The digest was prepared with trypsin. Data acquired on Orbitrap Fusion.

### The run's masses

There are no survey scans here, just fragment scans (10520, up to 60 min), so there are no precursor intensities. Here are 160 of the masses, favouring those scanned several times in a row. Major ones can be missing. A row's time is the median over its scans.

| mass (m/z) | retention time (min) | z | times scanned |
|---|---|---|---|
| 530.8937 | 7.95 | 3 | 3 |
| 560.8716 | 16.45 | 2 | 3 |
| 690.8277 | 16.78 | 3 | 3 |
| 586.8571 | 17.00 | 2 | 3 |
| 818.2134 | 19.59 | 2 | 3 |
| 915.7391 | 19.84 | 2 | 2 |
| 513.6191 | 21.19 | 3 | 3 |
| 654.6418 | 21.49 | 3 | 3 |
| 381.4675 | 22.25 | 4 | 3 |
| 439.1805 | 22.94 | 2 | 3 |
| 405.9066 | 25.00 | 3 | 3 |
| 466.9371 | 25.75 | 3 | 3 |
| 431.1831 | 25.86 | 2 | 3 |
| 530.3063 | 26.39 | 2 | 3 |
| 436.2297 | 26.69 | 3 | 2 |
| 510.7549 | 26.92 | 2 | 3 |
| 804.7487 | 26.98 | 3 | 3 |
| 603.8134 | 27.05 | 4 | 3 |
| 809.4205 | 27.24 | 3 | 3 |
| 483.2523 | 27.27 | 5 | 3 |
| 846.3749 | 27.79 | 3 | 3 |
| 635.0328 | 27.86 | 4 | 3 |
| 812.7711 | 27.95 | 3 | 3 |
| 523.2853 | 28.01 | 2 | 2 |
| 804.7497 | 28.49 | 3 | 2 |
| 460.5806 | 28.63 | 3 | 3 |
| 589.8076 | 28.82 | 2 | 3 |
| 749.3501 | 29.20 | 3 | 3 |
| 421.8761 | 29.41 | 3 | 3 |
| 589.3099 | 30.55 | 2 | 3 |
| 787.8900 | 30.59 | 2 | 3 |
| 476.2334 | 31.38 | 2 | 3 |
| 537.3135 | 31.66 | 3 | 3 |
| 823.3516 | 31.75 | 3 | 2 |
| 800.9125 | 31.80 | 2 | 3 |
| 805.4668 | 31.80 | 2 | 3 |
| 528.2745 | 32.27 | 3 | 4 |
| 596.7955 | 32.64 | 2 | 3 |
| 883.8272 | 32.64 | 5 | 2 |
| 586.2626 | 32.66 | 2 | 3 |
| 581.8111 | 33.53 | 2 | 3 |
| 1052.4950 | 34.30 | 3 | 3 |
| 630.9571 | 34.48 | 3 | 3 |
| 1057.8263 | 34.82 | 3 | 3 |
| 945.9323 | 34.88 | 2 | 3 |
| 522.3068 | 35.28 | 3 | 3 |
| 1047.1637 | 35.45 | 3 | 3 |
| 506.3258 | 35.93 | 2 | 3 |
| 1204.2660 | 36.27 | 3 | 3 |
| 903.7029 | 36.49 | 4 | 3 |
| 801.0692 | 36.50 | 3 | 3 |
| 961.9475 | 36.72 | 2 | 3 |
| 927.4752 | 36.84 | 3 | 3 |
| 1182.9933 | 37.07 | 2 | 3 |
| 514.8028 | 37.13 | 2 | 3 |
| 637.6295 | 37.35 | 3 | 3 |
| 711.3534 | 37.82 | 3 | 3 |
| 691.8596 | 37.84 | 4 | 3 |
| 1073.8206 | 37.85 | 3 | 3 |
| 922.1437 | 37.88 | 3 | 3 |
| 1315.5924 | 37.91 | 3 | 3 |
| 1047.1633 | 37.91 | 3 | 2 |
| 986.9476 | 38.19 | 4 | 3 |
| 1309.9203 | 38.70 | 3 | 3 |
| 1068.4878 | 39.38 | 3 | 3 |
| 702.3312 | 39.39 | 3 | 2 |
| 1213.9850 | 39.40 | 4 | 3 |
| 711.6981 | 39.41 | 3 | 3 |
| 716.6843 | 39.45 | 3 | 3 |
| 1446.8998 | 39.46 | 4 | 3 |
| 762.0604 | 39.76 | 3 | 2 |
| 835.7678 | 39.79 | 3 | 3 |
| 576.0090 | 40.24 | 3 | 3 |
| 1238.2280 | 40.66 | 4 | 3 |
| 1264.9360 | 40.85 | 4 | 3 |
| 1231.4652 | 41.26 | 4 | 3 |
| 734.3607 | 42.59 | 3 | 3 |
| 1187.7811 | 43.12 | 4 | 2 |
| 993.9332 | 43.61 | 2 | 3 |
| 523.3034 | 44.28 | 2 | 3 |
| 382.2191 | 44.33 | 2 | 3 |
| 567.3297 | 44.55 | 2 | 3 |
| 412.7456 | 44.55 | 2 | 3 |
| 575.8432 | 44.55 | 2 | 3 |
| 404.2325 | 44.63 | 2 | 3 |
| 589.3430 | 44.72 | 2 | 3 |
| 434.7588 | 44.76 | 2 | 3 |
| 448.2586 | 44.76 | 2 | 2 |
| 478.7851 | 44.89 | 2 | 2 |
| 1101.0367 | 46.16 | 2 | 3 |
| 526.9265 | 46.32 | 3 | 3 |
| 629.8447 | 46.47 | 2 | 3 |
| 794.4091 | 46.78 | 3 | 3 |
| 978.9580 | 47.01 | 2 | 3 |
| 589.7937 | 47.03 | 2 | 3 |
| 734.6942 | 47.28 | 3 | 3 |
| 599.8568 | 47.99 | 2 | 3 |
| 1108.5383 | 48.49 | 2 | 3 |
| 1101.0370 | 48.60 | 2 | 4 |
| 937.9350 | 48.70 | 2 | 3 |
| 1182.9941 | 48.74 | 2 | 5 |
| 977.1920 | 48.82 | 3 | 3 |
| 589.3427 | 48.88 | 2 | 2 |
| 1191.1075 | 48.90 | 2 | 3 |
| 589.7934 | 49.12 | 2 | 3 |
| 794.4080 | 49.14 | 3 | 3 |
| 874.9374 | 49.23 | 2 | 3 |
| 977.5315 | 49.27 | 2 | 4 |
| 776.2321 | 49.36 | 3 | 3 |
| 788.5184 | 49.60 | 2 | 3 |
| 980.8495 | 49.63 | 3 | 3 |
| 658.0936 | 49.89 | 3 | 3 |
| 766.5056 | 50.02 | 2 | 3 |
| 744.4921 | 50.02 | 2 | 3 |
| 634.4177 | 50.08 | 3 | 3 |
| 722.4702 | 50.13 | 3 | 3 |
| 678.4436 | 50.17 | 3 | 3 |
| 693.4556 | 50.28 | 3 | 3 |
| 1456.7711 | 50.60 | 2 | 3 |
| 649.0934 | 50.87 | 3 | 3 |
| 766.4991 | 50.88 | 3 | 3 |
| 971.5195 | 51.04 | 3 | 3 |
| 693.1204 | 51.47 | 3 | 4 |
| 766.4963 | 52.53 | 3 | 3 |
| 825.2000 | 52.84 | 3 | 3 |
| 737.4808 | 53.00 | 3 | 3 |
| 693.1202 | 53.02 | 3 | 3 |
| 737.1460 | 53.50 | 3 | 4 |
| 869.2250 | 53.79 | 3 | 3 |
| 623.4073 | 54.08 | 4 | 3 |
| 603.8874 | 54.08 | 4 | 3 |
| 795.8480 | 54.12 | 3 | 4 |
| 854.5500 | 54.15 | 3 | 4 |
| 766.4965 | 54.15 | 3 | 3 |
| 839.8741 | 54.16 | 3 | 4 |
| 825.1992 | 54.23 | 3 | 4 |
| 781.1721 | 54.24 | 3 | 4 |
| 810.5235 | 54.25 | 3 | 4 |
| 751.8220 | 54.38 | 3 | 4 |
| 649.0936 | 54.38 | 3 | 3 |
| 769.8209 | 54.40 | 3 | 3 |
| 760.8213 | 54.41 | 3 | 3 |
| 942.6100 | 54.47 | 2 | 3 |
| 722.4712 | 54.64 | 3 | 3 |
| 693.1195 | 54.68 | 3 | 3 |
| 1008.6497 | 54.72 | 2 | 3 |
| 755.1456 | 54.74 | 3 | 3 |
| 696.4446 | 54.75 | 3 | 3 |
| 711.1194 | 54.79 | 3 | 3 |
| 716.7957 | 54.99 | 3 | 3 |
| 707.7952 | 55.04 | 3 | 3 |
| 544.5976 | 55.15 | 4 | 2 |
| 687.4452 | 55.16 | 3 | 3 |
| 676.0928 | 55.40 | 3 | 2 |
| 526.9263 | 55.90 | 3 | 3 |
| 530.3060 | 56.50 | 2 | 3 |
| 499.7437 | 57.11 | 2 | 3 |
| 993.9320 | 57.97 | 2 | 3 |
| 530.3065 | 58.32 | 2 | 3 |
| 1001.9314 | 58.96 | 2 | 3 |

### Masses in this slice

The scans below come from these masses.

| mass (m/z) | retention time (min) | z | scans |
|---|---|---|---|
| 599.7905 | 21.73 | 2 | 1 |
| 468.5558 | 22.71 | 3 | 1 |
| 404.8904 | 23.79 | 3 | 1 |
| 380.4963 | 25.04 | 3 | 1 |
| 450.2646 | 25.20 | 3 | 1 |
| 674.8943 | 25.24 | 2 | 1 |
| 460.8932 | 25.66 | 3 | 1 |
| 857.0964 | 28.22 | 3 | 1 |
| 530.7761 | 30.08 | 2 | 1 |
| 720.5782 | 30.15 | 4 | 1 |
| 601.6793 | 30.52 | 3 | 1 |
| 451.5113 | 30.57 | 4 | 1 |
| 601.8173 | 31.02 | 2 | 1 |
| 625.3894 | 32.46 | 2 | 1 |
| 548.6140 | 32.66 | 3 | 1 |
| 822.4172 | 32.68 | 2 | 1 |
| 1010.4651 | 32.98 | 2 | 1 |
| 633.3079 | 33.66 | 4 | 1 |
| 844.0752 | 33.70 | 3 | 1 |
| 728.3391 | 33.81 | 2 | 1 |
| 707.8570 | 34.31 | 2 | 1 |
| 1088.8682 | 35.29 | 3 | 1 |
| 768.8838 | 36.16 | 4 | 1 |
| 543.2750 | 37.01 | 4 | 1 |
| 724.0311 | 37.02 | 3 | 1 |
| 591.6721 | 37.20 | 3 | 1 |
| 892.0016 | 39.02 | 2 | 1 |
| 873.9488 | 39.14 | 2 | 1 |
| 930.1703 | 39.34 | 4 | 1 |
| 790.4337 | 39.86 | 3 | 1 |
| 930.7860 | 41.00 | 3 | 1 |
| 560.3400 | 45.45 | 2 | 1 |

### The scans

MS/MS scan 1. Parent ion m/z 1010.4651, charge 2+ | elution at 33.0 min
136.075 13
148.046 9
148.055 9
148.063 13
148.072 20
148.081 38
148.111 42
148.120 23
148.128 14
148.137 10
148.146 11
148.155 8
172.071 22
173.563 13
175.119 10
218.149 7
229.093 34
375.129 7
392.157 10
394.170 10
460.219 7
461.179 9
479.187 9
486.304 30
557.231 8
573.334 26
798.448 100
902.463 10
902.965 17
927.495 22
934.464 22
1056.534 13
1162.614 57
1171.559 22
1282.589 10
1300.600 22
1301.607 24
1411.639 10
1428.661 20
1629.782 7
Peptide call: NGGYSLQEDEEPQSPITR (very strong)
Fragment ions: 136.075 [Y immonium]; 172.071 [b2]; 175.119 [y1]; 229.093 [b3]; 375.129 [b4-NH3]; 392.157 [b4]; 461.179 [b5-H2O]; 479.187 [b5]; 486.304 [y4]; 573.334 [y5]; 798.448 [y7]; 927.495 [y8]; 1056.534 [y9]; 1171.559 [y10]; 1282.589 [y11-H2O]; 1300.600 [y11]; 1301.607 [y11 iso1]; 1411.639 [y12-NH3]; 1428.661 [y12]

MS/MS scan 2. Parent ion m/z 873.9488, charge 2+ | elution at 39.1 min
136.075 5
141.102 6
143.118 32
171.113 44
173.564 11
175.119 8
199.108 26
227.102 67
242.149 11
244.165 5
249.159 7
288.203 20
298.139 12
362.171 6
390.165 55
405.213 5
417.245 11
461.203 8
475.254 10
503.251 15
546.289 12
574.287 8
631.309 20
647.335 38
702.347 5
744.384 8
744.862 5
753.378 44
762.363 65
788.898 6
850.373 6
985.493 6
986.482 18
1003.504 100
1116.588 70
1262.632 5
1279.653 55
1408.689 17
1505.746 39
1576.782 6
Peptide call: AVAPEYLQIDTEELR (very strong)
Fragment ions: 136.075 [Y immonium]; 143.118 [a2]; 171.113 [b2]; 175.119 [y1]; 199.108 [internal PE-CO]; 227.102 [internal PE]; 242.149 [b3]; 288.203 [y2]; 298.139 [internal APE]; 390.165 [internal PEY]; 405.213 [internal YLQ]; 417.245 [y3]; 461.203 [internal APEY]; 503.251 [internal PEYL]; 546.289 [y4]; 631.309 [b6]; 647.335 [y5]; 744.862 [y12-NH3++]; 753.378 [y12++]; 762.363 [y6]; 788.898 [y13++]; 985.493 [y8-H2O]; 986.482 [y8-NH3]; 1003.504 [y8]; 1116.588 [y9]; 1262.632 [y10-NH3]; 1279.653 [y10]; 1408.689 [y11]; 1505.746 [y12]; 1576.782 [y13]

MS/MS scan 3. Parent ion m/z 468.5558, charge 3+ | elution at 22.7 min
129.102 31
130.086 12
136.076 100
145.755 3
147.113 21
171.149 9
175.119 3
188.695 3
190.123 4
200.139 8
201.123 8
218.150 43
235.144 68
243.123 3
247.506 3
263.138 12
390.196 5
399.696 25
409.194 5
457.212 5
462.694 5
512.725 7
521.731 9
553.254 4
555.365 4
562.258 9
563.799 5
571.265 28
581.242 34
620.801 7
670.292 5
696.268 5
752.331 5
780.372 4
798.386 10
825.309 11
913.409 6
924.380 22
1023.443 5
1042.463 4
Peptide call: YVVEDHRN(+0.98)GDAK (very strong)
Fragment ions: 129.102 [y1-H2O]; 130.086 [y1-NH3]; 136.076 [Y immonium]; 147.113 [y1]; 200.139 [y2-H2O]; 201.123 [y2-NH3]; 218.150 [y2]; 235.144 [a2]; 263.138 [b2]; 390.196 [y4]; 399.696 [y7++]; 409.194 [internal DHR]; 457.212 [y8++]; 512.725 [y9-H2O++]; 521.731 [y9++]; 562.258 [y10-H2O++]; 571.265 [y10++]; 620.801 [y11++]; 780.372 [y7-H2O]; 798.386 [y7]; 913.409 [y8]; 1042.463 [y9]

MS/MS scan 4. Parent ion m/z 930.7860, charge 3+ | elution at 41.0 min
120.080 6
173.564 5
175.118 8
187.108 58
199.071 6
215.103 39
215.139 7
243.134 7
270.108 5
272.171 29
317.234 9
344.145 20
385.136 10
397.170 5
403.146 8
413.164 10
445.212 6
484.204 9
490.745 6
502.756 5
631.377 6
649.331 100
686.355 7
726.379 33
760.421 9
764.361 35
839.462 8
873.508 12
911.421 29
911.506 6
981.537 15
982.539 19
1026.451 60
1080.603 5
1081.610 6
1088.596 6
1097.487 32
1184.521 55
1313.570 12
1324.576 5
Peptide call: LEKEDEPEWFSGGPTSQLETIELR (strong)
Fragment ions: 120.080 [F immonium]; 175.118 [y1]; 215.139 [a2]; 243.134 [b2]; 631.377 [y5]; 760.421 [y6]; 873.508 [y7]; 1088.596 [y9]

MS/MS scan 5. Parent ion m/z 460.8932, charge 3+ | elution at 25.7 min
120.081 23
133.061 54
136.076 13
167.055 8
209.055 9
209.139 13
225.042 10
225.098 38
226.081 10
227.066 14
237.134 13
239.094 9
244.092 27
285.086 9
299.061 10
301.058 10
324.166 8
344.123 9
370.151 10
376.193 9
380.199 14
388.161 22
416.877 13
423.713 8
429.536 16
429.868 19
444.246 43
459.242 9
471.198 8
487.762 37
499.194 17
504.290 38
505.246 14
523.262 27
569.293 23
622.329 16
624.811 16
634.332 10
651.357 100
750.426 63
Peptide call: DQYSHVFSNRK (very strong)
Fragment ions: 120.081 [F immonium]; 136.076 [Y immonium]; 209.139 [internal HV-CO]; 225.098 [internal SH]; 226.081 [b2-H2O]; 227.066 [b2-NH3]; 237.134 [internal HV]; 244.092 [b2]; 324.166 [internal SHV]; 370.151 [internal YSH-H2O]; 388.161 [internal YSH]; 444.246 [y7++]; 487.762 [y8++]; 504.290 [y4]; 569.293 [y9++]; 624.811 [y10-NH3++]; 634.332 [y5-NH3]; 651.357 [y5]; 750.426 [y6]

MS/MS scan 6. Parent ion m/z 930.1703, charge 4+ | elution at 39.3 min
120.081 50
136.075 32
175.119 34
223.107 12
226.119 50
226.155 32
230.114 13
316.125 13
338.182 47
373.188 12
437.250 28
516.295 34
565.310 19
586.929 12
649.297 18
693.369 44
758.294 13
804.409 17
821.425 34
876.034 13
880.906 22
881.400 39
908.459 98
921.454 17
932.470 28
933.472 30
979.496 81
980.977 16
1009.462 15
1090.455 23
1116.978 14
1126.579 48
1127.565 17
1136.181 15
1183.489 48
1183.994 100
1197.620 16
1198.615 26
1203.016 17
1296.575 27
Peptide call: DAPKSFTFDYSYWSHTSTEDPQFASQQQVYR via the M+1 peak (strong)
Fragment ions: 120.081 [F immonium]; 136.075 [Y immonium]; 175.119 [y1]; 226.119 [internal PQ]; 226.155 [internal PK]; 338.182 [y2]; 373.188 [internal PQF]; 437.250 [y3]; 565.310 [y4]; 693.369 [y5]; 821.425 [y6]; 908.459 [y7]; 979.496 [y8]; 1009.462 [b9]; 1116.978 [b19-H2O++]; 1183.489 [b20++]; 1183.994 [b20++ iso1]

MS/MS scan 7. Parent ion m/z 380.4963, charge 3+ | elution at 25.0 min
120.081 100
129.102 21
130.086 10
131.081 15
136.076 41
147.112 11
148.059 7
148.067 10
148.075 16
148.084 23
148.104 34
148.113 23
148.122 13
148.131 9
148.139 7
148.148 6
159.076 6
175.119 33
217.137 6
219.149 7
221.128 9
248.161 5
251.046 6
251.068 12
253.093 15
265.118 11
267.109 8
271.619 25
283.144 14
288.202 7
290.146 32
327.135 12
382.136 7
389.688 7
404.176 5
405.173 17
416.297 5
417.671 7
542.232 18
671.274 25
Peptide call: GTFYEHDDR (very strong)
Fragment ions: 120.081 [F immonium]; 131.081 [a2]; 136.076 [Y immonium]; 159.076 [b2]; 175.119 [y1]; 253.093 [internal HD]; 267.109 [internal EH]; 271.619 [y4++]; 290.146 [y2]; 327.135 [y5-H2O++]; 382.136 [internal EHD]; 405.173 [y3]; 417.671 [y6++]; 542.232 [y4]; 671.274 [y5]

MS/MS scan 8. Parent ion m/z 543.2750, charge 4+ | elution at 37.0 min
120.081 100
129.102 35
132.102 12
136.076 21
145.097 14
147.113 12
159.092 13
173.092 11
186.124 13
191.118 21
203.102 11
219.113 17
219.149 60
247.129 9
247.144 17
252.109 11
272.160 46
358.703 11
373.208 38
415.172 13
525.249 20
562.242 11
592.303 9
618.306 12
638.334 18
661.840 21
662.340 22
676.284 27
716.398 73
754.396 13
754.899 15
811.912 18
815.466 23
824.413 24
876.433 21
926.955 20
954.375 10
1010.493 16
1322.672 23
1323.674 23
Peptide call: VFATEDGKPSKWWLC(+57.02)FAK (very strong)
Fragment ions: 120.081 [F immonium]; 129.102 [y1-H2O]; 145.097 [internal AT-CO]; 147.113 [y1]; 159.092 [W immonium]; 173.092 [internal AT]; 186.124 [internal GK]; 191.118 [internal FA-CO]; 219.113 [internal FA]; 219.149 [a2]; 247.144 [b2]; 525.249 [y4]; 618.306 [y15+++]; 638.334 [y5]; 661.840 [y10++]; 662.340 [y10++ iso1]; 754.396 [y12++]; 754.899 [y12++ iso1]; 811.912 [y13++]; 824.413 [y6]; 876.433 [y14++]; 926.955 [y15++]; 1010.493 [y7]; 1322.672 [y10]; 1323.674 [y10 iso1]

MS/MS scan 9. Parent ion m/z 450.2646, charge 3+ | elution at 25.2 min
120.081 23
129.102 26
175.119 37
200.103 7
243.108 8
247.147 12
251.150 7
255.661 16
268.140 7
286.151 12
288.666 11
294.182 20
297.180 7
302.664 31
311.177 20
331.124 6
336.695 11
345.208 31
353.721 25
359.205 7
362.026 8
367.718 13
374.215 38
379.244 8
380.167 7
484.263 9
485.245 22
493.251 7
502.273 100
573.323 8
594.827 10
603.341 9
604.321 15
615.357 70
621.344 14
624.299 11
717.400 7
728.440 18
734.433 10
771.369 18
Peptide call: KLHNQLLQAQR (very strong)
Fragment ions: 175.119 [y1]; 200.103 [internal QA]; 243.108 [internal NQ]; 247.147 [b4++]; 251.150 [internal LH]; 286.151 [y2-NH3]; 302.664 [b5-NH3++]; 311.177 [b5++]; 359.205 [b6-NH3++]; 367.718 [b6++]; 374.215 [y3]; 379.244 [b3]; 380.167 [internal HNQ]; 484.263 [y4-H2O]; 485.245 [y4-NH3]; 493.251 [internal LHNQ]; 502.273 [y4]; 603.341 [b5-H2O]; 604.321 [b5-NH3]; 615.357 [y5]; 621.344 [b5]; 717.400 [b6-NH3]; 728.440 [y6]; 734.433 [b6]

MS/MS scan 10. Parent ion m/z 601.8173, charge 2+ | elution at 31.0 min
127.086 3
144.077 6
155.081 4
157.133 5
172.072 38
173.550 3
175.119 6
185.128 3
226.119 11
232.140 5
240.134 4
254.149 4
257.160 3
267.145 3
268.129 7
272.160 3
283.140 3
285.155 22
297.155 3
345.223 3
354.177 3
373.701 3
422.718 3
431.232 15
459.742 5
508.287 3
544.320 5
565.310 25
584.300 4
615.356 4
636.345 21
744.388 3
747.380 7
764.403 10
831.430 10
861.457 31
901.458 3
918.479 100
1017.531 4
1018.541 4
Peptide call: NGIGPQAGYIGR (very strong)
Fragment ions: 127.086 [internal GP-CO]; 144.077 [a2]; 155.081 [internal GP]; 172.072 [b2]; 175.119 [y1]; 226.119 [internal PQ]; 232.140 [y2]; 257.160 [a3]; 267.145 [b3-H2O]; 268.129 [b3-NH3]; 283.140 [internal GPQ]; 285.155 [b3]; 297.155 [internal PQA]; 345.223 [y3]; 354.177 [internal GPQA]; 422.718 [y8-NH3++]; 431.232 [y8++]; 459.742 [y9++]; 508.287 [y4]; 565.310 [y5]; 636.345 [y6]; 747.380 [y7-NH3]; 764.403 [y7]; 861.457 [y8]; 901.458 [y9-NH3]; 918.479 [y9]

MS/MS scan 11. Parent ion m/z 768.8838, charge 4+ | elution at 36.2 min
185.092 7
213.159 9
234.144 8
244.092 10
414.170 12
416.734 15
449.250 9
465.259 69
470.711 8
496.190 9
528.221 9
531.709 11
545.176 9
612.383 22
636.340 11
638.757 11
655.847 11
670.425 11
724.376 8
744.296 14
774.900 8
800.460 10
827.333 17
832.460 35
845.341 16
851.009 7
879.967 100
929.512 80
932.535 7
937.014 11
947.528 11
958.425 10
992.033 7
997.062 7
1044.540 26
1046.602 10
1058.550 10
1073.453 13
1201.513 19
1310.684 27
Peptide call: HFNESETLDQLPLTHPEHFSTPVIAGR (very strong)
Fragment ions: 213.159 [internal VI]; 244.092 [internal NE]; 414.170 [b7-H2O++]; 449.250 [internal PLTH]; 465.259 [y9-H2O++]; 470.711 [b8-H2O++]; 528.221 [b4]; 612.383 [y6]; 655.847 [y12++]; 724.376 [y13++]; 744.296 [b6]; 774.900 [y14++]; 800.460 [y8]; 827.333 [b7-H2O]; 845.341 [b7]; 879.967 [y16++]; 929.512 [y9-H2O]; 947.528 [y9]; 958.425 [b8]; 992.033 [y18-NH3++]; 1073.453 [b9]; 1201.513 [b10]; 1310.684 [y12]

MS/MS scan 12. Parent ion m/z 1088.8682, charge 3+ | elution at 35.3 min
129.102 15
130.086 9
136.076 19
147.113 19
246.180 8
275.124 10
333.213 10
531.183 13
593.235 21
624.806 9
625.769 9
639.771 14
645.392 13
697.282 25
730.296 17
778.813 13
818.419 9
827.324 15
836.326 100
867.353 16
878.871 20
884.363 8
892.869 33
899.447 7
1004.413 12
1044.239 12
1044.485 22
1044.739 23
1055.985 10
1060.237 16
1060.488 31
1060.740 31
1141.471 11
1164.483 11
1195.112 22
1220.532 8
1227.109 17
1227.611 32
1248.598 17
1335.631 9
Peptide call: FEKPNSSPNSLEPSTTVLSPYISHGC(+57.02)LSSK via the M+1 peak (weak)
Fragment ions: 129.102 [y1-H2O]; 130.086 [y1-NH3]; 136.076 [Y immonium]; 147.113 [y1]; 624.806 [y11++]; 899.447 [b17-H2O++]; 1195.112 [b22++]; 1248.598 [y11]; 1335.631 [y12]

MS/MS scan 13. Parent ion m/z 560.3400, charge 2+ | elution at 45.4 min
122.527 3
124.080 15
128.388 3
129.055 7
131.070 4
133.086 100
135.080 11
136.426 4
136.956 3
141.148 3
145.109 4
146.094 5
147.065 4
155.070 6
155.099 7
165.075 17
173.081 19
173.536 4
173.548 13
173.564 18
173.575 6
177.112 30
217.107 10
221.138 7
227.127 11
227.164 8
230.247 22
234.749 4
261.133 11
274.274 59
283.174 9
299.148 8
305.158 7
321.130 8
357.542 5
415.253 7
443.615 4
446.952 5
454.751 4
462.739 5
Peptide call: LTSIKSTTLR (very weak)
Fragment ions: 415.253 [b4]

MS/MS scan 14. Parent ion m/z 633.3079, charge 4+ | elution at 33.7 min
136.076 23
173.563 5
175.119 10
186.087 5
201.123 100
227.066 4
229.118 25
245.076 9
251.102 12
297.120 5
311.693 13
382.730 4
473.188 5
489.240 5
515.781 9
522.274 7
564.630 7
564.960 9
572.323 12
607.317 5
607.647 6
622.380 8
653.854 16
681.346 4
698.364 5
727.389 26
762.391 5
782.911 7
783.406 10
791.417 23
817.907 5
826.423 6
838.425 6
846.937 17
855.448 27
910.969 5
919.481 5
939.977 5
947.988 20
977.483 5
Peptide call: DIEDYGQQQFYLHEAAPPPRR (very strong)
Fragment ions: 136.076 [Y immonium]; 175.119 [y1]; 186.087 [internal GQ]; 201.123 [a2]; 227.066 [internal ED-H2O]; 229.118 [b2]; 245.076 [internal ED]; 311.693 [y5++]; 382.730 [y7++]; 473.188 [b4]; 515.781 [y9++]; 572.323 [y10++]; 622.380 [y5]; 653.854 [y11++]; 727.389 [y12++]; 782.911 [y13-NH3++]; 783.406 [y13-NH3++ iso1]; 791.417 [y13++]; 846.937 [y14-NH3++]; 855.448 [y14++]; 910.969 [y15-NH3++]; 919.481 [y15++]; 947.988 [y16++]

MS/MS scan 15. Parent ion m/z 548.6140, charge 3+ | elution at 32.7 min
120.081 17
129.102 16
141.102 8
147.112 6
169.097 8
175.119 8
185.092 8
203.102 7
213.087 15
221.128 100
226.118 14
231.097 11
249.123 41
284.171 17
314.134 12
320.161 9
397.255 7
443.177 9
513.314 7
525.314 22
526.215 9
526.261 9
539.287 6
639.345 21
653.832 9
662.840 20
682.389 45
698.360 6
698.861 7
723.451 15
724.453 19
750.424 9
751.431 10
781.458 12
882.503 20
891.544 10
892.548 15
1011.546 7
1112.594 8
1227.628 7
Peptide call: TFAPDTETVGVELHK (very strong)
Fragment ions: 120.081 [F immonium]; 129.102 [y1-H2O]; 141.102 [internal AP-CO]; 147.112 [y1]; 169.097 [internal AP]; 185.092 [internal PD-CO]; 203.102 [internal TE-CO]; 213.087 [internal PD]; 221.128 [a2]; 231.097 [internal TE]; 249.123 [b2]; 284.171 [y2]; 314.134 [internal PDT]; 320.161 [b3]; 397.255 [y3]; 443.177 [internal PDTE]; 653.832 [y12-H2O++]; 662.840 [y12++]; 682.389 [y6]; 698.360 [y13++]; 698.861 [y13++ iso1]; 781.458 [y7]; 882.503 [y8]; 1011.546 [y9]; 1112.594 [y10]; 1227.628 [y11]

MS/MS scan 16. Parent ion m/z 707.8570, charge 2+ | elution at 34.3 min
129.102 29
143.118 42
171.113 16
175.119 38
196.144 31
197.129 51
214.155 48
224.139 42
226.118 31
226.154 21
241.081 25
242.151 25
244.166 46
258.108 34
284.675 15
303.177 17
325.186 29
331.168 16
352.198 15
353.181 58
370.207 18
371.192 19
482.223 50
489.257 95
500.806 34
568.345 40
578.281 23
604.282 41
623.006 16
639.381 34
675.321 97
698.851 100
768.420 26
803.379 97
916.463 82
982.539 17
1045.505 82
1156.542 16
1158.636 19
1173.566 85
Peptide call: QLQELQADWQR (very strong)
Fragment ions: 175.119 [y1]; 214.155 [a2]; 224.139 [b2-H2O]; 242.151 [b2]; 258.108 [internal QE]; 303.177 [y2]; 352.198 [b3-H2O]; 353.181 [b3-NH3]; 370.207 [b3]; 371.192 [internal LQE]; 482.223 [b4-NH3]; 489.257 [y3]; 578.281 [y9-H2O++]; 604.282 [y4]; 675.321 [y5]; 698.851 [precursor-H2O++]; 803.379 [y6]; 916.463 [y7]; 1045.505 [y8]; 1156.542 [y9-NH3]; 1173.566 [y9]

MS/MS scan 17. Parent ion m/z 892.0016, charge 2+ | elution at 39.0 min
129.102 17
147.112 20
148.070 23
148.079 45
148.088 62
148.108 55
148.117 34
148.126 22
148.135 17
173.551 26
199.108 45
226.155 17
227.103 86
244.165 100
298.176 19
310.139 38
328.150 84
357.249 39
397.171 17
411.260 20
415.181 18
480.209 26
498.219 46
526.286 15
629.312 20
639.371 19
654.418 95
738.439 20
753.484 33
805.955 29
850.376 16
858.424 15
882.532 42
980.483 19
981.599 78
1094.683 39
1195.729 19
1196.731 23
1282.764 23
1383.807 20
Peptide call: TAPETSTIVEVPTVLPK via the M+1 peak (very strong)
Fragment ions: 129.102 [y1-H2O]; 147.112 [y1]; 226.155 [y2-H2O]; 244.165 [y2]; 298.176 [internal VPT]; 310.139 [internal PET-H2O]; 328.150 [internal PET]; 357.249 [y3]; 411.260 [internal PTVL]; 415.181 [internal PETS]; 629.312 [internal PETSTI]; 654.418 [y6]; 753.484 [y7]; 882.532 [y8]; 981.599 [y9]; 1094.683 [y10]; 1195.729 [y11]; 1196.731 [y11 iso1]; 1282.764 [y12]; 1383.807 [y13]

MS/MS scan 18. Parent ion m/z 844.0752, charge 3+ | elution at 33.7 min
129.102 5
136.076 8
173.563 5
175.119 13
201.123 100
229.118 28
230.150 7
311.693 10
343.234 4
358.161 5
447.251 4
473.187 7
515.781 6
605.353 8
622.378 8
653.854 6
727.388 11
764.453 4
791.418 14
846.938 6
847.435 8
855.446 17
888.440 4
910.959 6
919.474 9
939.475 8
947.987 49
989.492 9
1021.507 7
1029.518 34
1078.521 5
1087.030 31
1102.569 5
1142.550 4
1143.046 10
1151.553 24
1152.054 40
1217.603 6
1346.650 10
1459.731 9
The same neutral mass as scan 14, at another charge and at about the same time. Recurring here: that scan's y5++, y9++, y11++, y12++, y13++, y14++, y15++ and y16++.
Peptide call: DIEDYGQQQFYLHEAAPPPRR (very strong)
Fragment ions: 136.076 [Y immonium]; 175.119 [y1]; 201.123 [a2]; 229.118 [b2]; 311.693 [y5++]; 358.161 [b3]; 447.251 [y8++]; 473.187 [b4]; 515.781 [y9++]; 605.353 [y5-NH3]; 622.378 [y5]; 653.854 [y11++]; 727.388 [y12++]; 764.453 [y7]; 791.418 [y13++]; 846.938 [y14-NH3++]; 847.435 [y14-NH3++ iso1]; 855.446 [y14++]; 910.959 [y15-NH3++]; 919.474 [y15++]; 939.475 [y16-NH3++]; 947.987 [y16++]; 1029.518 [y17++]; 1078.521 [y18-NH3++]; 1087.030 [y18++]; 1142.550 [y19-H2O++]; 1143.046 [y19-NH3++]; 1151.553 [y19++]; 1152.054 [y19++ iso1]

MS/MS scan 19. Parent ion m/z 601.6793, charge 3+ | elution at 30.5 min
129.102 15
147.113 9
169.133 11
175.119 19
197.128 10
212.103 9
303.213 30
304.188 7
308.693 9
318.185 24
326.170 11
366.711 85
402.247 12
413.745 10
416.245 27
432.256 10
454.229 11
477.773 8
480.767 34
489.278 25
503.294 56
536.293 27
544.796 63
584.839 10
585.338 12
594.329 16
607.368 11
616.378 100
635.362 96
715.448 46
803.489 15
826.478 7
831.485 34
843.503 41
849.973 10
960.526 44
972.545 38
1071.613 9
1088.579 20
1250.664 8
Peptide call: HRIEVPVEQVLAEKR (very strong)
Fragment ions: 169.133 [internal VP-CO]; 175.119 [y1]; 197.128 [internal VP]; 303.213 [y2]; 308.693 [y5++]; 318.185 [b5++]; 326.170 [internal EVP]; 366.711 [b6++]; 413.745 [y7-NH3++]; 416.245 [b7++]; 432.256 [y3]; 454.229 [internal PVEQ]; 477.773 [y8-H2O++]; 480.767 [b8++]; 503.294 [y4]; 536.293 [b4]; 544.796 [b9++]; 584.839 [y10++]; 585.338 [y10++ iso1]; 594.329 [b10++]; 607.368 [a5]; 616.378 [y5]; 635.362 [b5]; 715.448 [y6]; 803.489 [a7]; 826.478 [y7-NH3]; 831.485 [b7]; 843.503 [y7]; 960.526 [b8]; 972.545 [y8]; 1071.613 [y9]; 1088.579 [b9]

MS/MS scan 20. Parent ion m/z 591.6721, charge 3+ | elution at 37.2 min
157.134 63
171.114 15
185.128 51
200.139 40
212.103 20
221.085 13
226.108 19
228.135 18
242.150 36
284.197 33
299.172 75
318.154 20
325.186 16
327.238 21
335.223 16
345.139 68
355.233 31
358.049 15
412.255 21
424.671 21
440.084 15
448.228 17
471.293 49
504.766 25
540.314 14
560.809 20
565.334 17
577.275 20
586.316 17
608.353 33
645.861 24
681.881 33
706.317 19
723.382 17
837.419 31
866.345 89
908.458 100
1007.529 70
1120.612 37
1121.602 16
Peptide call: QVAVVRLQAWYRGAR (weak)
Fragment ions: 200.139 [a2]; 228.135 [b2]; 299.172 [b3]; 560.809 [y9++]; 1007.529 [y8]; 1120.612 [y9]

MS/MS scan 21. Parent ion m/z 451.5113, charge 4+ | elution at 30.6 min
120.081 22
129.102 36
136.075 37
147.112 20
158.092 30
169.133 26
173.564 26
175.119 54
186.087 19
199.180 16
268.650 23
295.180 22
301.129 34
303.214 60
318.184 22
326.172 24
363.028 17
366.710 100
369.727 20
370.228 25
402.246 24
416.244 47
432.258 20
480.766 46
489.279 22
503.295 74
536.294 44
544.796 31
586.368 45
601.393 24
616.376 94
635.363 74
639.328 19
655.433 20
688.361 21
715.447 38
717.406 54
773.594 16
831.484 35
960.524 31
The same neutral mass as scan 19, in a different charge state and at about the same time. The peaks in common include that scan's b8++, b9++, y1, y2, y3, y4, y5 and y6.
Peptide call: HRIEVPVEQVLAEKR (very strong)
Fragment ions: 158.092 [y1-NH3]; 175.119 [y1]; 268.650 [b4++]; 303.214 [y2]; 318.184 [b5++]; 326.172 [internal EVP]; 366.710 [b6++]; 416.244 [b7++]; 432.258 [y3]; 480.766 [b8++]; 503.295 [y4]; 536.294 [b4]; 544.796 [b9++]; 616.376 [y5]; 635.363 [b5]; 715.447 [y6]; 831.484 [b7]; 960.524 [b8]

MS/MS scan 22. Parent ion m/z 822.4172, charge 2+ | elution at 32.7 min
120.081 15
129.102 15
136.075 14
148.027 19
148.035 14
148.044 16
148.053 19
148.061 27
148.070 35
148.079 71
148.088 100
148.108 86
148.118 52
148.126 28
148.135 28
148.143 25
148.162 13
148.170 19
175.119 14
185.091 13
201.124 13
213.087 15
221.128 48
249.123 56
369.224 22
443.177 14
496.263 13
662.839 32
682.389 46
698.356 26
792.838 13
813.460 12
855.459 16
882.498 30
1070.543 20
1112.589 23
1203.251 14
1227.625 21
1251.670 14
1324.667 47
The same neutral mass as scan 15, at another charge and at about the same time. Recurring here: that scan's b2, y6, y8, y10, y11, y12++ and y13++.
Peptide call: TFAPDTETVGVELHK (strong)
Fragment ions: 120.081 [F immonium]; 129.102 [y1-H2O]; 221.128 [a2]; 249.123 [b2]; 443.177 [internal PDTE]; 662.839 [y12++]; 682.389 [y6]; 698.356 [y13++]; 882.498 [y8]; 1112.589 [y10]; 1227.625 [y11]; 1324.667 [y12]

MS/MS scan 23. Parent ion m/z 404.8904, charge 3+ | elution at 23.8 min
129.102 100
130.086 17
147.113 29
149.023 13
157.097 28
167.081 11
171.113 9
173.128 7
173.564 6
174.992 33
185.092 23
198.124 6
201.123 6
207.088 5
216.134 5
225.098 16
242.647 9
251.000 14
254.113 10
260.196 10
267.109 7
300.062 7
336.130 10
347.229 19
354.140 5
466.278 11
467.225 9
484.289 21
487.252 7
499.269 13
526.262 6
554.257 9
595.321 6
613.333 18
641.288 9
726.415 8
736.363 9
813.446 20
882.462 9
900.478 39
Peptide call: KSPSSLEHSIK (very strong)
Fragment ions: 129.102 [y1-H2O]; 130.086 [y1-NH3]; 147.113 [y1]; 157.097 [b3++]; 167.081 [internal SP-H2O]; 173.128 [internal SL-CO]; 185.092 [internal SP]; 198.124 [b2-H2O]; 201.123 [internal SL]; 207.088 [internal HS-H2O]; 216.134 [b2]; 225.098 [internal HS]; 242.647 [y4++]; 260.196 [y2]; 267.109 [internal EH]; 336.130 [internal EHS-H2O]; 347.229 [y3]; 354.140 [internal EHS]; 466.278 [y4-H2O]; 467.225 [internal SLEH]; 484.289 [y4]; 487.252 [b5]; 499.269 [y9++]; 595.321 [y5-H2O]; 613.333 [y5]; 726.415 [y6]; 813.446 [y7]; 882.462 [y8-H2O]; 900.478 [y8]

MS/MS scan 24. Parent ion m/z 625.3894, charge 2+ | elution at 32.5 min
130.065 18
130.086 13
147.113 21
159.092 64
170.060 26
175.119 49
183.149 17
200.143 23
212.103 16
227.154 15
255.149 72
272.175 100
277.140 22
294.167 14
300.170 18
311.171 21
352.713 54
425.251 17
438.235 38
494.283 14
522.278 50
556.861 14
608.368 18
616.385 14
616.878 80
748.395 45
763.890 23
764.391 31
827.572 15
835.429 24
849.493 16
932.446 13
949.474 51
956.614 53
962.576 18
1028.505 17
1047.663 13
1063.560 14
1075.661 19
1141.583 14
Peptide call: HREVLLTILR (very strong)
Fragment ions: 175.119 [y1]; 277.140 [b2-NH3]; 294.167 [b2]; 425.251 [b7++]; 494.283 [a4]; 522.278 [b4]; 556.861 [y9++]; 616.385 [precursor-H2O++]; 616.878 [precursor-NH3++]; 827.572 [y7]; 849.493 [b7]; 956.614 [y8]; 962.576 [b8]; 1047.663 [a9]; 1075.661 [b9]
Another precursor seems to contribute: WLNSPNVYQK (2+), giving 147.113 [y1]; 300.170 [b2]; 438.235 [y3]; 748.395 [y6]; 835.429 [y7]; 949.474 [y8]

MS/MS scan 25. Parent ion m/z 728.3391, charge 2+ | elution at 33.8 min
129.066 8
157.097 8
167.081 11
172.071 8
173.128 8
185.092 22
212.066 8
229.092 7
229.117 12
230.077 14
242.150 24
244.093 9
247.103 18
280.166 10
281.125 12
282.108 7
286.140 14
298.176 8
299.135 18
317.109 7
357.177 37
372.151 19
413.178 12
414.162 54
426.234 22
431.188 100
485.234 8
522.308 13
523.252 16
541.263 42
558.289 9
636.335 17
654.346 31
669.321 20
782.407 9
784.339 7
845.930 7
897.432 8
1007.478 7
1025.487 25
Peptide call: AGLDPSIQDQPSNGG (very strong)
Fragment ions: 129.066 [b2]; 157.097 [internal PS-CO]; 167.081 [internal PS-H2O]; 172.071 [internal NG]; 185.092 [internal PS]; 229.092 [y3-H2O]; 229.117 [internal LD]; 230.077 [y3-NH3]; 242.150 [b3]; 244.093 [internal QD]; 247.103 [y3]; 280.166 [internal PSI-H2O]; 281.125 [internal PSN-H2O]; 286.140 [internal GLD]; 298.176 [internal PSI]; 299.135 [internal PSN]; 317.109 [y4-NH3]; 357.177 [b4]; 372.151 [internal QDQ]; 413.178 [y5-H2O]; 414.162 [y5-NH3]; 426.234 [internal PSIQ]; 431.188 [y5]; 485.234 [internal IQDQ]; 523.252 [b6-H2O]; 541.263 [b6]; 636.335 [b7-H2O]; 654.346 [b7]; 669.321 [internal PSIQDQ]; 782.407 [b8]; 897.432 [b9]; 1007.478 [b10-H2O]; 1025.487 [b10]

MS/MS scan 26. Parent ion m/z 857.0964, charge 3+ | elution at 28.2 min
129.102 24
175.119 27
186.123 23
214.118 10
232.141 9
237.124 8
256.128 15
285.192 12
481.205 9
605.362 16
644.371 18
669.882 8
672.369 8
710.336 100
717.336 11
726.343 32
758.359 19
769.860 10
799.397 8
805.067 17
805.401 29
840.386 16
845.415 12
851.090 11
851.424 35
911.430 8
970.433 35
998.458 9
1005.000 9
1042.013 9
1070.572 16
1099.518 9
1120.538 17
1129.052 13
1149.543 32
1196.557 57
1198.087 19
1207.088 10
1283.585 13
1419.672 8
Peptide call: GVGVSSGGWGEEEERKPRPIGTER (strong)
Fragment ions: 129.102 [a2]; 175.119 [y1]; 186.123 [a3]; 214.118 [b3]; 605.362 [y10++]; 669.882 [y11++]; 672.369 [y6]; 805.067 [y22+++]; 805.401 [y22+++ iso1]; 851.090 [precursor-H2O+++]; 851.424 [precursor-NH3+++]; 1005.000 [y17-NH3++]; 1042.013 [y18++]; 1120.538 [y20-NH3++]; 1129.052 [y20++]; 1198.087 [b23++]; 1207.088 [y22++]
Another precursor seems to contribute: SSSPASPTSASSSVMSSR (2+), giving 840.386 [y8]; 911.430 [y9]; 998.458 [y10]; 1196.557 [y12]; 1283.585 [y13]

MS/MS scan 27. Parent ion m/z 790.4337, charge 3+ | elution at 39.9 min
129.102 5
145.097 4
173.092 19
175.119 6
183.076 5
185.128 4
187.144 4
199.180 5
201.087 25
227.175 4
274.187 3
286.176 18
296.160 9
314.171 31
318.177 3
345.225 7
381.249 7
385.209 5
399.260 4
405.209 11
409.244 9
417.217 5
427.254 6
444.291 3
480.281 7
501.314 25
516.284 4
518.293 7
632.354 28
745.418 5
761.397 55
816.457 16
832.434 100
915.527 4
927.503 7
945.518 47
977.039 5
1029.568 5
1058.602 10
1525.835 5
Peptide call: TALMVAEKPSLAQNVANILSNGK (very strong)
Fragment ions: 129.102 [y1-H2O]; 145.097 [a2]; 173.092 [b2]; 286.176 [b3]; 318.177 [y3]; 405.209 [y4]; 417.217 [b4]; 516.284 [b5]; 518.293 [y5]; 745.418 [y7]; 816.457 [y8]; 915.527 [y9]; 927.503 [y18++]; 977.039 [y19++]; 1029.568 [y10]; 1525.835 [y15]

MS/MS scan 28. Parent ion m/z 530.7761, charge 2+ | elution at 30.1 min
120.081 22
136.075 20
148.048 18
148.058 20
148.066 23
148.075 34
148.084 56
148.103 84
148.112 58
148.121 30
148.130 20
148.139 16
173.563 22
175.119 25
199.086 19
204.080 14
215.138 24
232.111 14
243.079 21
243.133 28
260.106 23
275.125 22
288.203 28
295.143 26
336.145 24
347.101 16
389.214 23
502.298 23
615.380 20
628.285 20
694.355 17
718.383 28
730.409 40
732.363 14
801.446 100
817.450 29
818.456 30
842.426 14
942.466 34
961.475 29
Peptide call: VC(+57.02)ADLINGAK (very strong)
Fragment ions: 232.111 [a2]; 260.106 [b2]; 347.101 [internal C(+57.02)AD]; 389.214 [y4]; 502.298 [y5]; 615.380 [y6]; 730.409 [y7]; 801.446 [y8]; 961.475 [y9]

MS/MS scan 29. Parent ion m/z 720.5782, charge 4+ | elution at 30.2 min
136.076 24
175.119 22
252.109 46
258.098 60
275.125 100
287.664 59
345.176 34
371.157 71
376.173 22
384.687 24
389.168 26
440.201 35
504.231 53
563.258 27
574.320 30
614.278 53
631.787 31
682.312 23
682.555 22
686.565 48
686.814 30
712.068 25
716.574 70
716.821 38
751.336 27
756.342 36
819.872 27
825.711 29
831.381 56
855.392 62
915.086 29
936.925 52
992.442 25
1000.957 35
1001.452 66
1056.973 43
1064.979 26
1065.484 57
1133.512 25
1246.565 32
Peptide call: HHNPQHQQYANYVHSFSDDGRWR (very strong)
Fragment ions: 136.076 [Y immonium]; 175.119 [y1]; 252.109 [internal HN]; 275.125 [b2]; 287.664 [y4++]; 345.176 [y5++]; 371.157 [b3-H2O]; 376.173 [b6++]; 389.168 [b3]; 440.201 [b7++]; 504.231 [b8++]; 563.258 [y9++]; 574.320 [y4]; 614.278 [b5]; 631.787 [y10++]; 751.336 [b6]; 819.872 [y13++]; 855.392 [y14++]; 936.925 [y15++]; 992.442 [y16-NH3++]; 1000.957 [y16++]; 1001.452 [y16++ iso1]; 1064.979 [y17++]; 1065.484 [y17++ iso1]; 1133.512 [y18++]

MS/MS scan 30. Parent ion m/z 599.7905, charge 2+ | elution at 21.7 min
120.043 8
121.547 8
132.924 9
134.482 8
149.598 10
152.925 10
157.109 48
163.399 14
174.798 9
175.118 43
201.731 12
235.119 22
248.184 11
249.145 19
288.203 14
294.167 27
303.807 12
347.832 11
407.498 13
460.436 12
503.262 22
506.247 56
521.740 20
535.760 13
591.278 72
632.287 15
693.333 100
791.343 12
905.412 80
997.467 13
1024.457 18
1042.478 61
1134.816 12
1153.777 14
Peptide call: RHPDGSC(+57.02)TLR (very strong)
Fragment ions: 157.109 [y1-H2O]; 175.118 [y1]; 235.119 [internal HP]; 288.203 [y2]; 294.167 [b2]; 506.247 [b4]; 521.740 [y9++]; 591.278 [precursor-NH3++]; 632.287 [b6-H2O]; 693.333 [y6]; 905.412 [y8]; 1024.457 [b9]; 1042.478 [y9]

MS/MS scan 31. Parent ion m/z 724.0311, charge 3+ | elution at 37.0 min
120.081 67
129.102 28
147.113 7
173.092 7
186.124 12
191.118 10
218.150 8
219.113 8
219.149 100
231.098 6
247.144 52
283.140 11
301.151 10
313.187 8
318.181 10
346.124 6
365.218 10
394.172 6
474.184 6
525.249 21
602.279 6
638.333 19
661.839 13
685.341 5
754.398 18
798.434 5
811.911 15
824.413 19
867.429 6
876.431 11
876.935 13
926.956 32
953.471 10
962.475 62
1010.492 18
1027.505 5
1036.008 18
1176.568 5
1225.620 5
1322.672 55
Same neutral mass as scan 8, in a different charge state and at about the same time. Shared peaks include scan 8's y6, y7, y10, y10++, y12++, y13++, y14++ and y15++.
Peptide call: VFATEDGKPSKWWLC(+57.02)FAK (very strong)
Fragment ions: 120.081 [F immonium]; 129.102 [y1-H2O]; 147.113 [y1]; 173.092 [internal AT]; 186.124 [internal GK]; 191.118 [internal FA-CO]; 218.150 [y2]; 219.113 [internal FA]; 219.149 [a2]; 231.098 [internal TE]; 247.144 [b2]; 301.151 [internal DGK]; 313.187 [internal KPS]; 318.181 [b3]; 346.124 [internal TED]; 365.218 [y3]; 525.249 [y4]; 638.333 [y5]; 661.839 [y10++]; 685.341 [internal PSKWW]; 754.398 [y12++]; 798.434 [internal PSKWWL]; 811.911 [y13++]; 824.413 [y6]; 867.429 [y14-H2O++]; 876.431 [y14++]; 876.935 [y14++ iso1]; 926.956 [y15++]; 953.471 [y16-H2O++]; 962.475 [y16++]; 1010.492 [y7]; 1027.505 [y17-NH3++]; 1036.008 [y17++]; 1225.620 [y9]; 1322.672 [y10]

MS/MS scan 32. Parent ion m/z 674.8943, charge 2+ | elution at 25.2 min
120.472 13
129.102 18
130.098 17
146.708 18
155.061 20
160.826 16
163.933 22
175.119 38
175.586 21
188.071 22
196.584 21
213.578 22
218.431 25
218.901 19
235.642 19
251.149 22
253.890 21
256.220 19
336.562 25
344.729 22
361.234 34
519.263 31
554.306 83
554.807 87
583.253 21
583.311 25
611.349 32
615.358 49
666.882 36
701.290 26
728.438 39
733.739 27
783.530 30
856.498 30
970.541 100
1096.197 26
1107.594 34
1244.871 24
Same neutral mass as scan 9, in a different charge state and at about the same time. The peaks in common include that scan's y1, y5 and y6.
Peptide call: KLHNQLLQAQR (very strong)
Fragment ions: 175.119 [y1]; 361.234 [b3-H2O]; 554.306 [y9++]; 554.807 [y9++ iso1]; 615.358 [y5]; 728.438 [y6]; 856.498 [y7]; 970.541 [y8]; 1107.594 [y9]

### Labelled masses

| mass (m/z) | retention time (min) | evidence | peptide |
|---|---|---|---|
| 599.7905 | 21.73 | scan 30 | RHPDGSC(+57.02)TLR |
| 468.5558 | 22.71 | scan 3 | YVVEDHRN(+0.98)GDAK |
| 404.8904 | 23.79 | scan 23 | KSPSSLEHSIK |
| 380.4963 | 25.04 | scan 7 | GTFYEHDDR |
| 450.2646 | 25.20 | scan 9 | KLHNQLLQAQR |
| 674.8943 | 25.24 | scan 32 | KLHNQLLQAQR |
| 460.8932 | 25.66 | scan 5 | DQYSHVFSNRK |
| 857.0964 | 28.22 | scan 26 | GVGVSSGGWGEEEERKPRPIGTER |
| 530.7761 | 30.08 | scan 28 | VC(+57.02)ADLINGAK |
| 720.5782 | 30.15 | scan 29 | HHNPQHQQYANYVHSFSDDGRWR |
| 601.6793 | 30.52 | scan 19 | HRIEVPVEQVLAEKR |
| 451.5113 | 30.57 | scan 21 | HRIEVPVEQVLAEKR |
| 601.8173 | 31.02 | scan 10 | NGIGPQAGYIGR |
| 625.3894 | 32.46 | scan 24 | HREVLLTILR |
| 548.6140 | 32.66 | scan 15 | TFAPDTETVGVELHK |
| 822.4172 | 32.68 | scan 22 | TFAPDTETVGVELHK |
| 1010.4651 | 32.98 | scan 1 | NGGYSLQEDEEPQSPITR |
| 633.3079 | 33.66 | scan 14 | DIEDYGQQQFYLHEAAPPPRR |
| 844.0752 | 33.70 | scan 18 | DIEDYGQQQFYLHEAAPPPRR |
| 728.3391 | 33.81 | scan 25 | AGLDPSIQDQPSNGG |
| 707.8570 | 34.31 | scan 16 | QLQELQADWQR |
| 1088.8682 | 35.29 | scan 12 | FEKPNSSPNSLEPSTTVLSPYISHGC(+57.02)LSSK via the M+1 peak (uncertain) |
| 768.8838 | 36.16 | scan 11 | HFNESETLDQLPLTHPEHFSTPVIAGR |
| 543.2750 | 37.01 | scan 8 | VFATEDGKPSKWWLC(+57.02)FAK |
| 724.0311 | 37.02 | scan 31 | VFATEDGKPSKWWLC(+57.02)FAK |
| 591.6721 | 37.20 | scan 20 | QVAVVRLQAWYRGAR (only a guess) |
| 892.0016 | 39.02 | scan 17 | TAPETSTIVEVPTVLPK via the M+1 peak |
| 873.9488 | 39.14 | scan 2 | AVAPEYLQIDTEELR |
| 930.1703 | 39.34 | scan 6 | DAPKSFTFDYSYWSHTSTEDPQFASQQQVYR via the M+1 peak |
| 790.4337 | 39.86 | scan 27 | TALMVAEKPSLAQNVANILSNGK |
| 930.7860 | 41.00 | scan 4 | LEKEDEPEWFSGGPTSQLETIELR |
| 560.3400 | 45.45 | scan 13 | LTSIKSTTLR (only a guess) |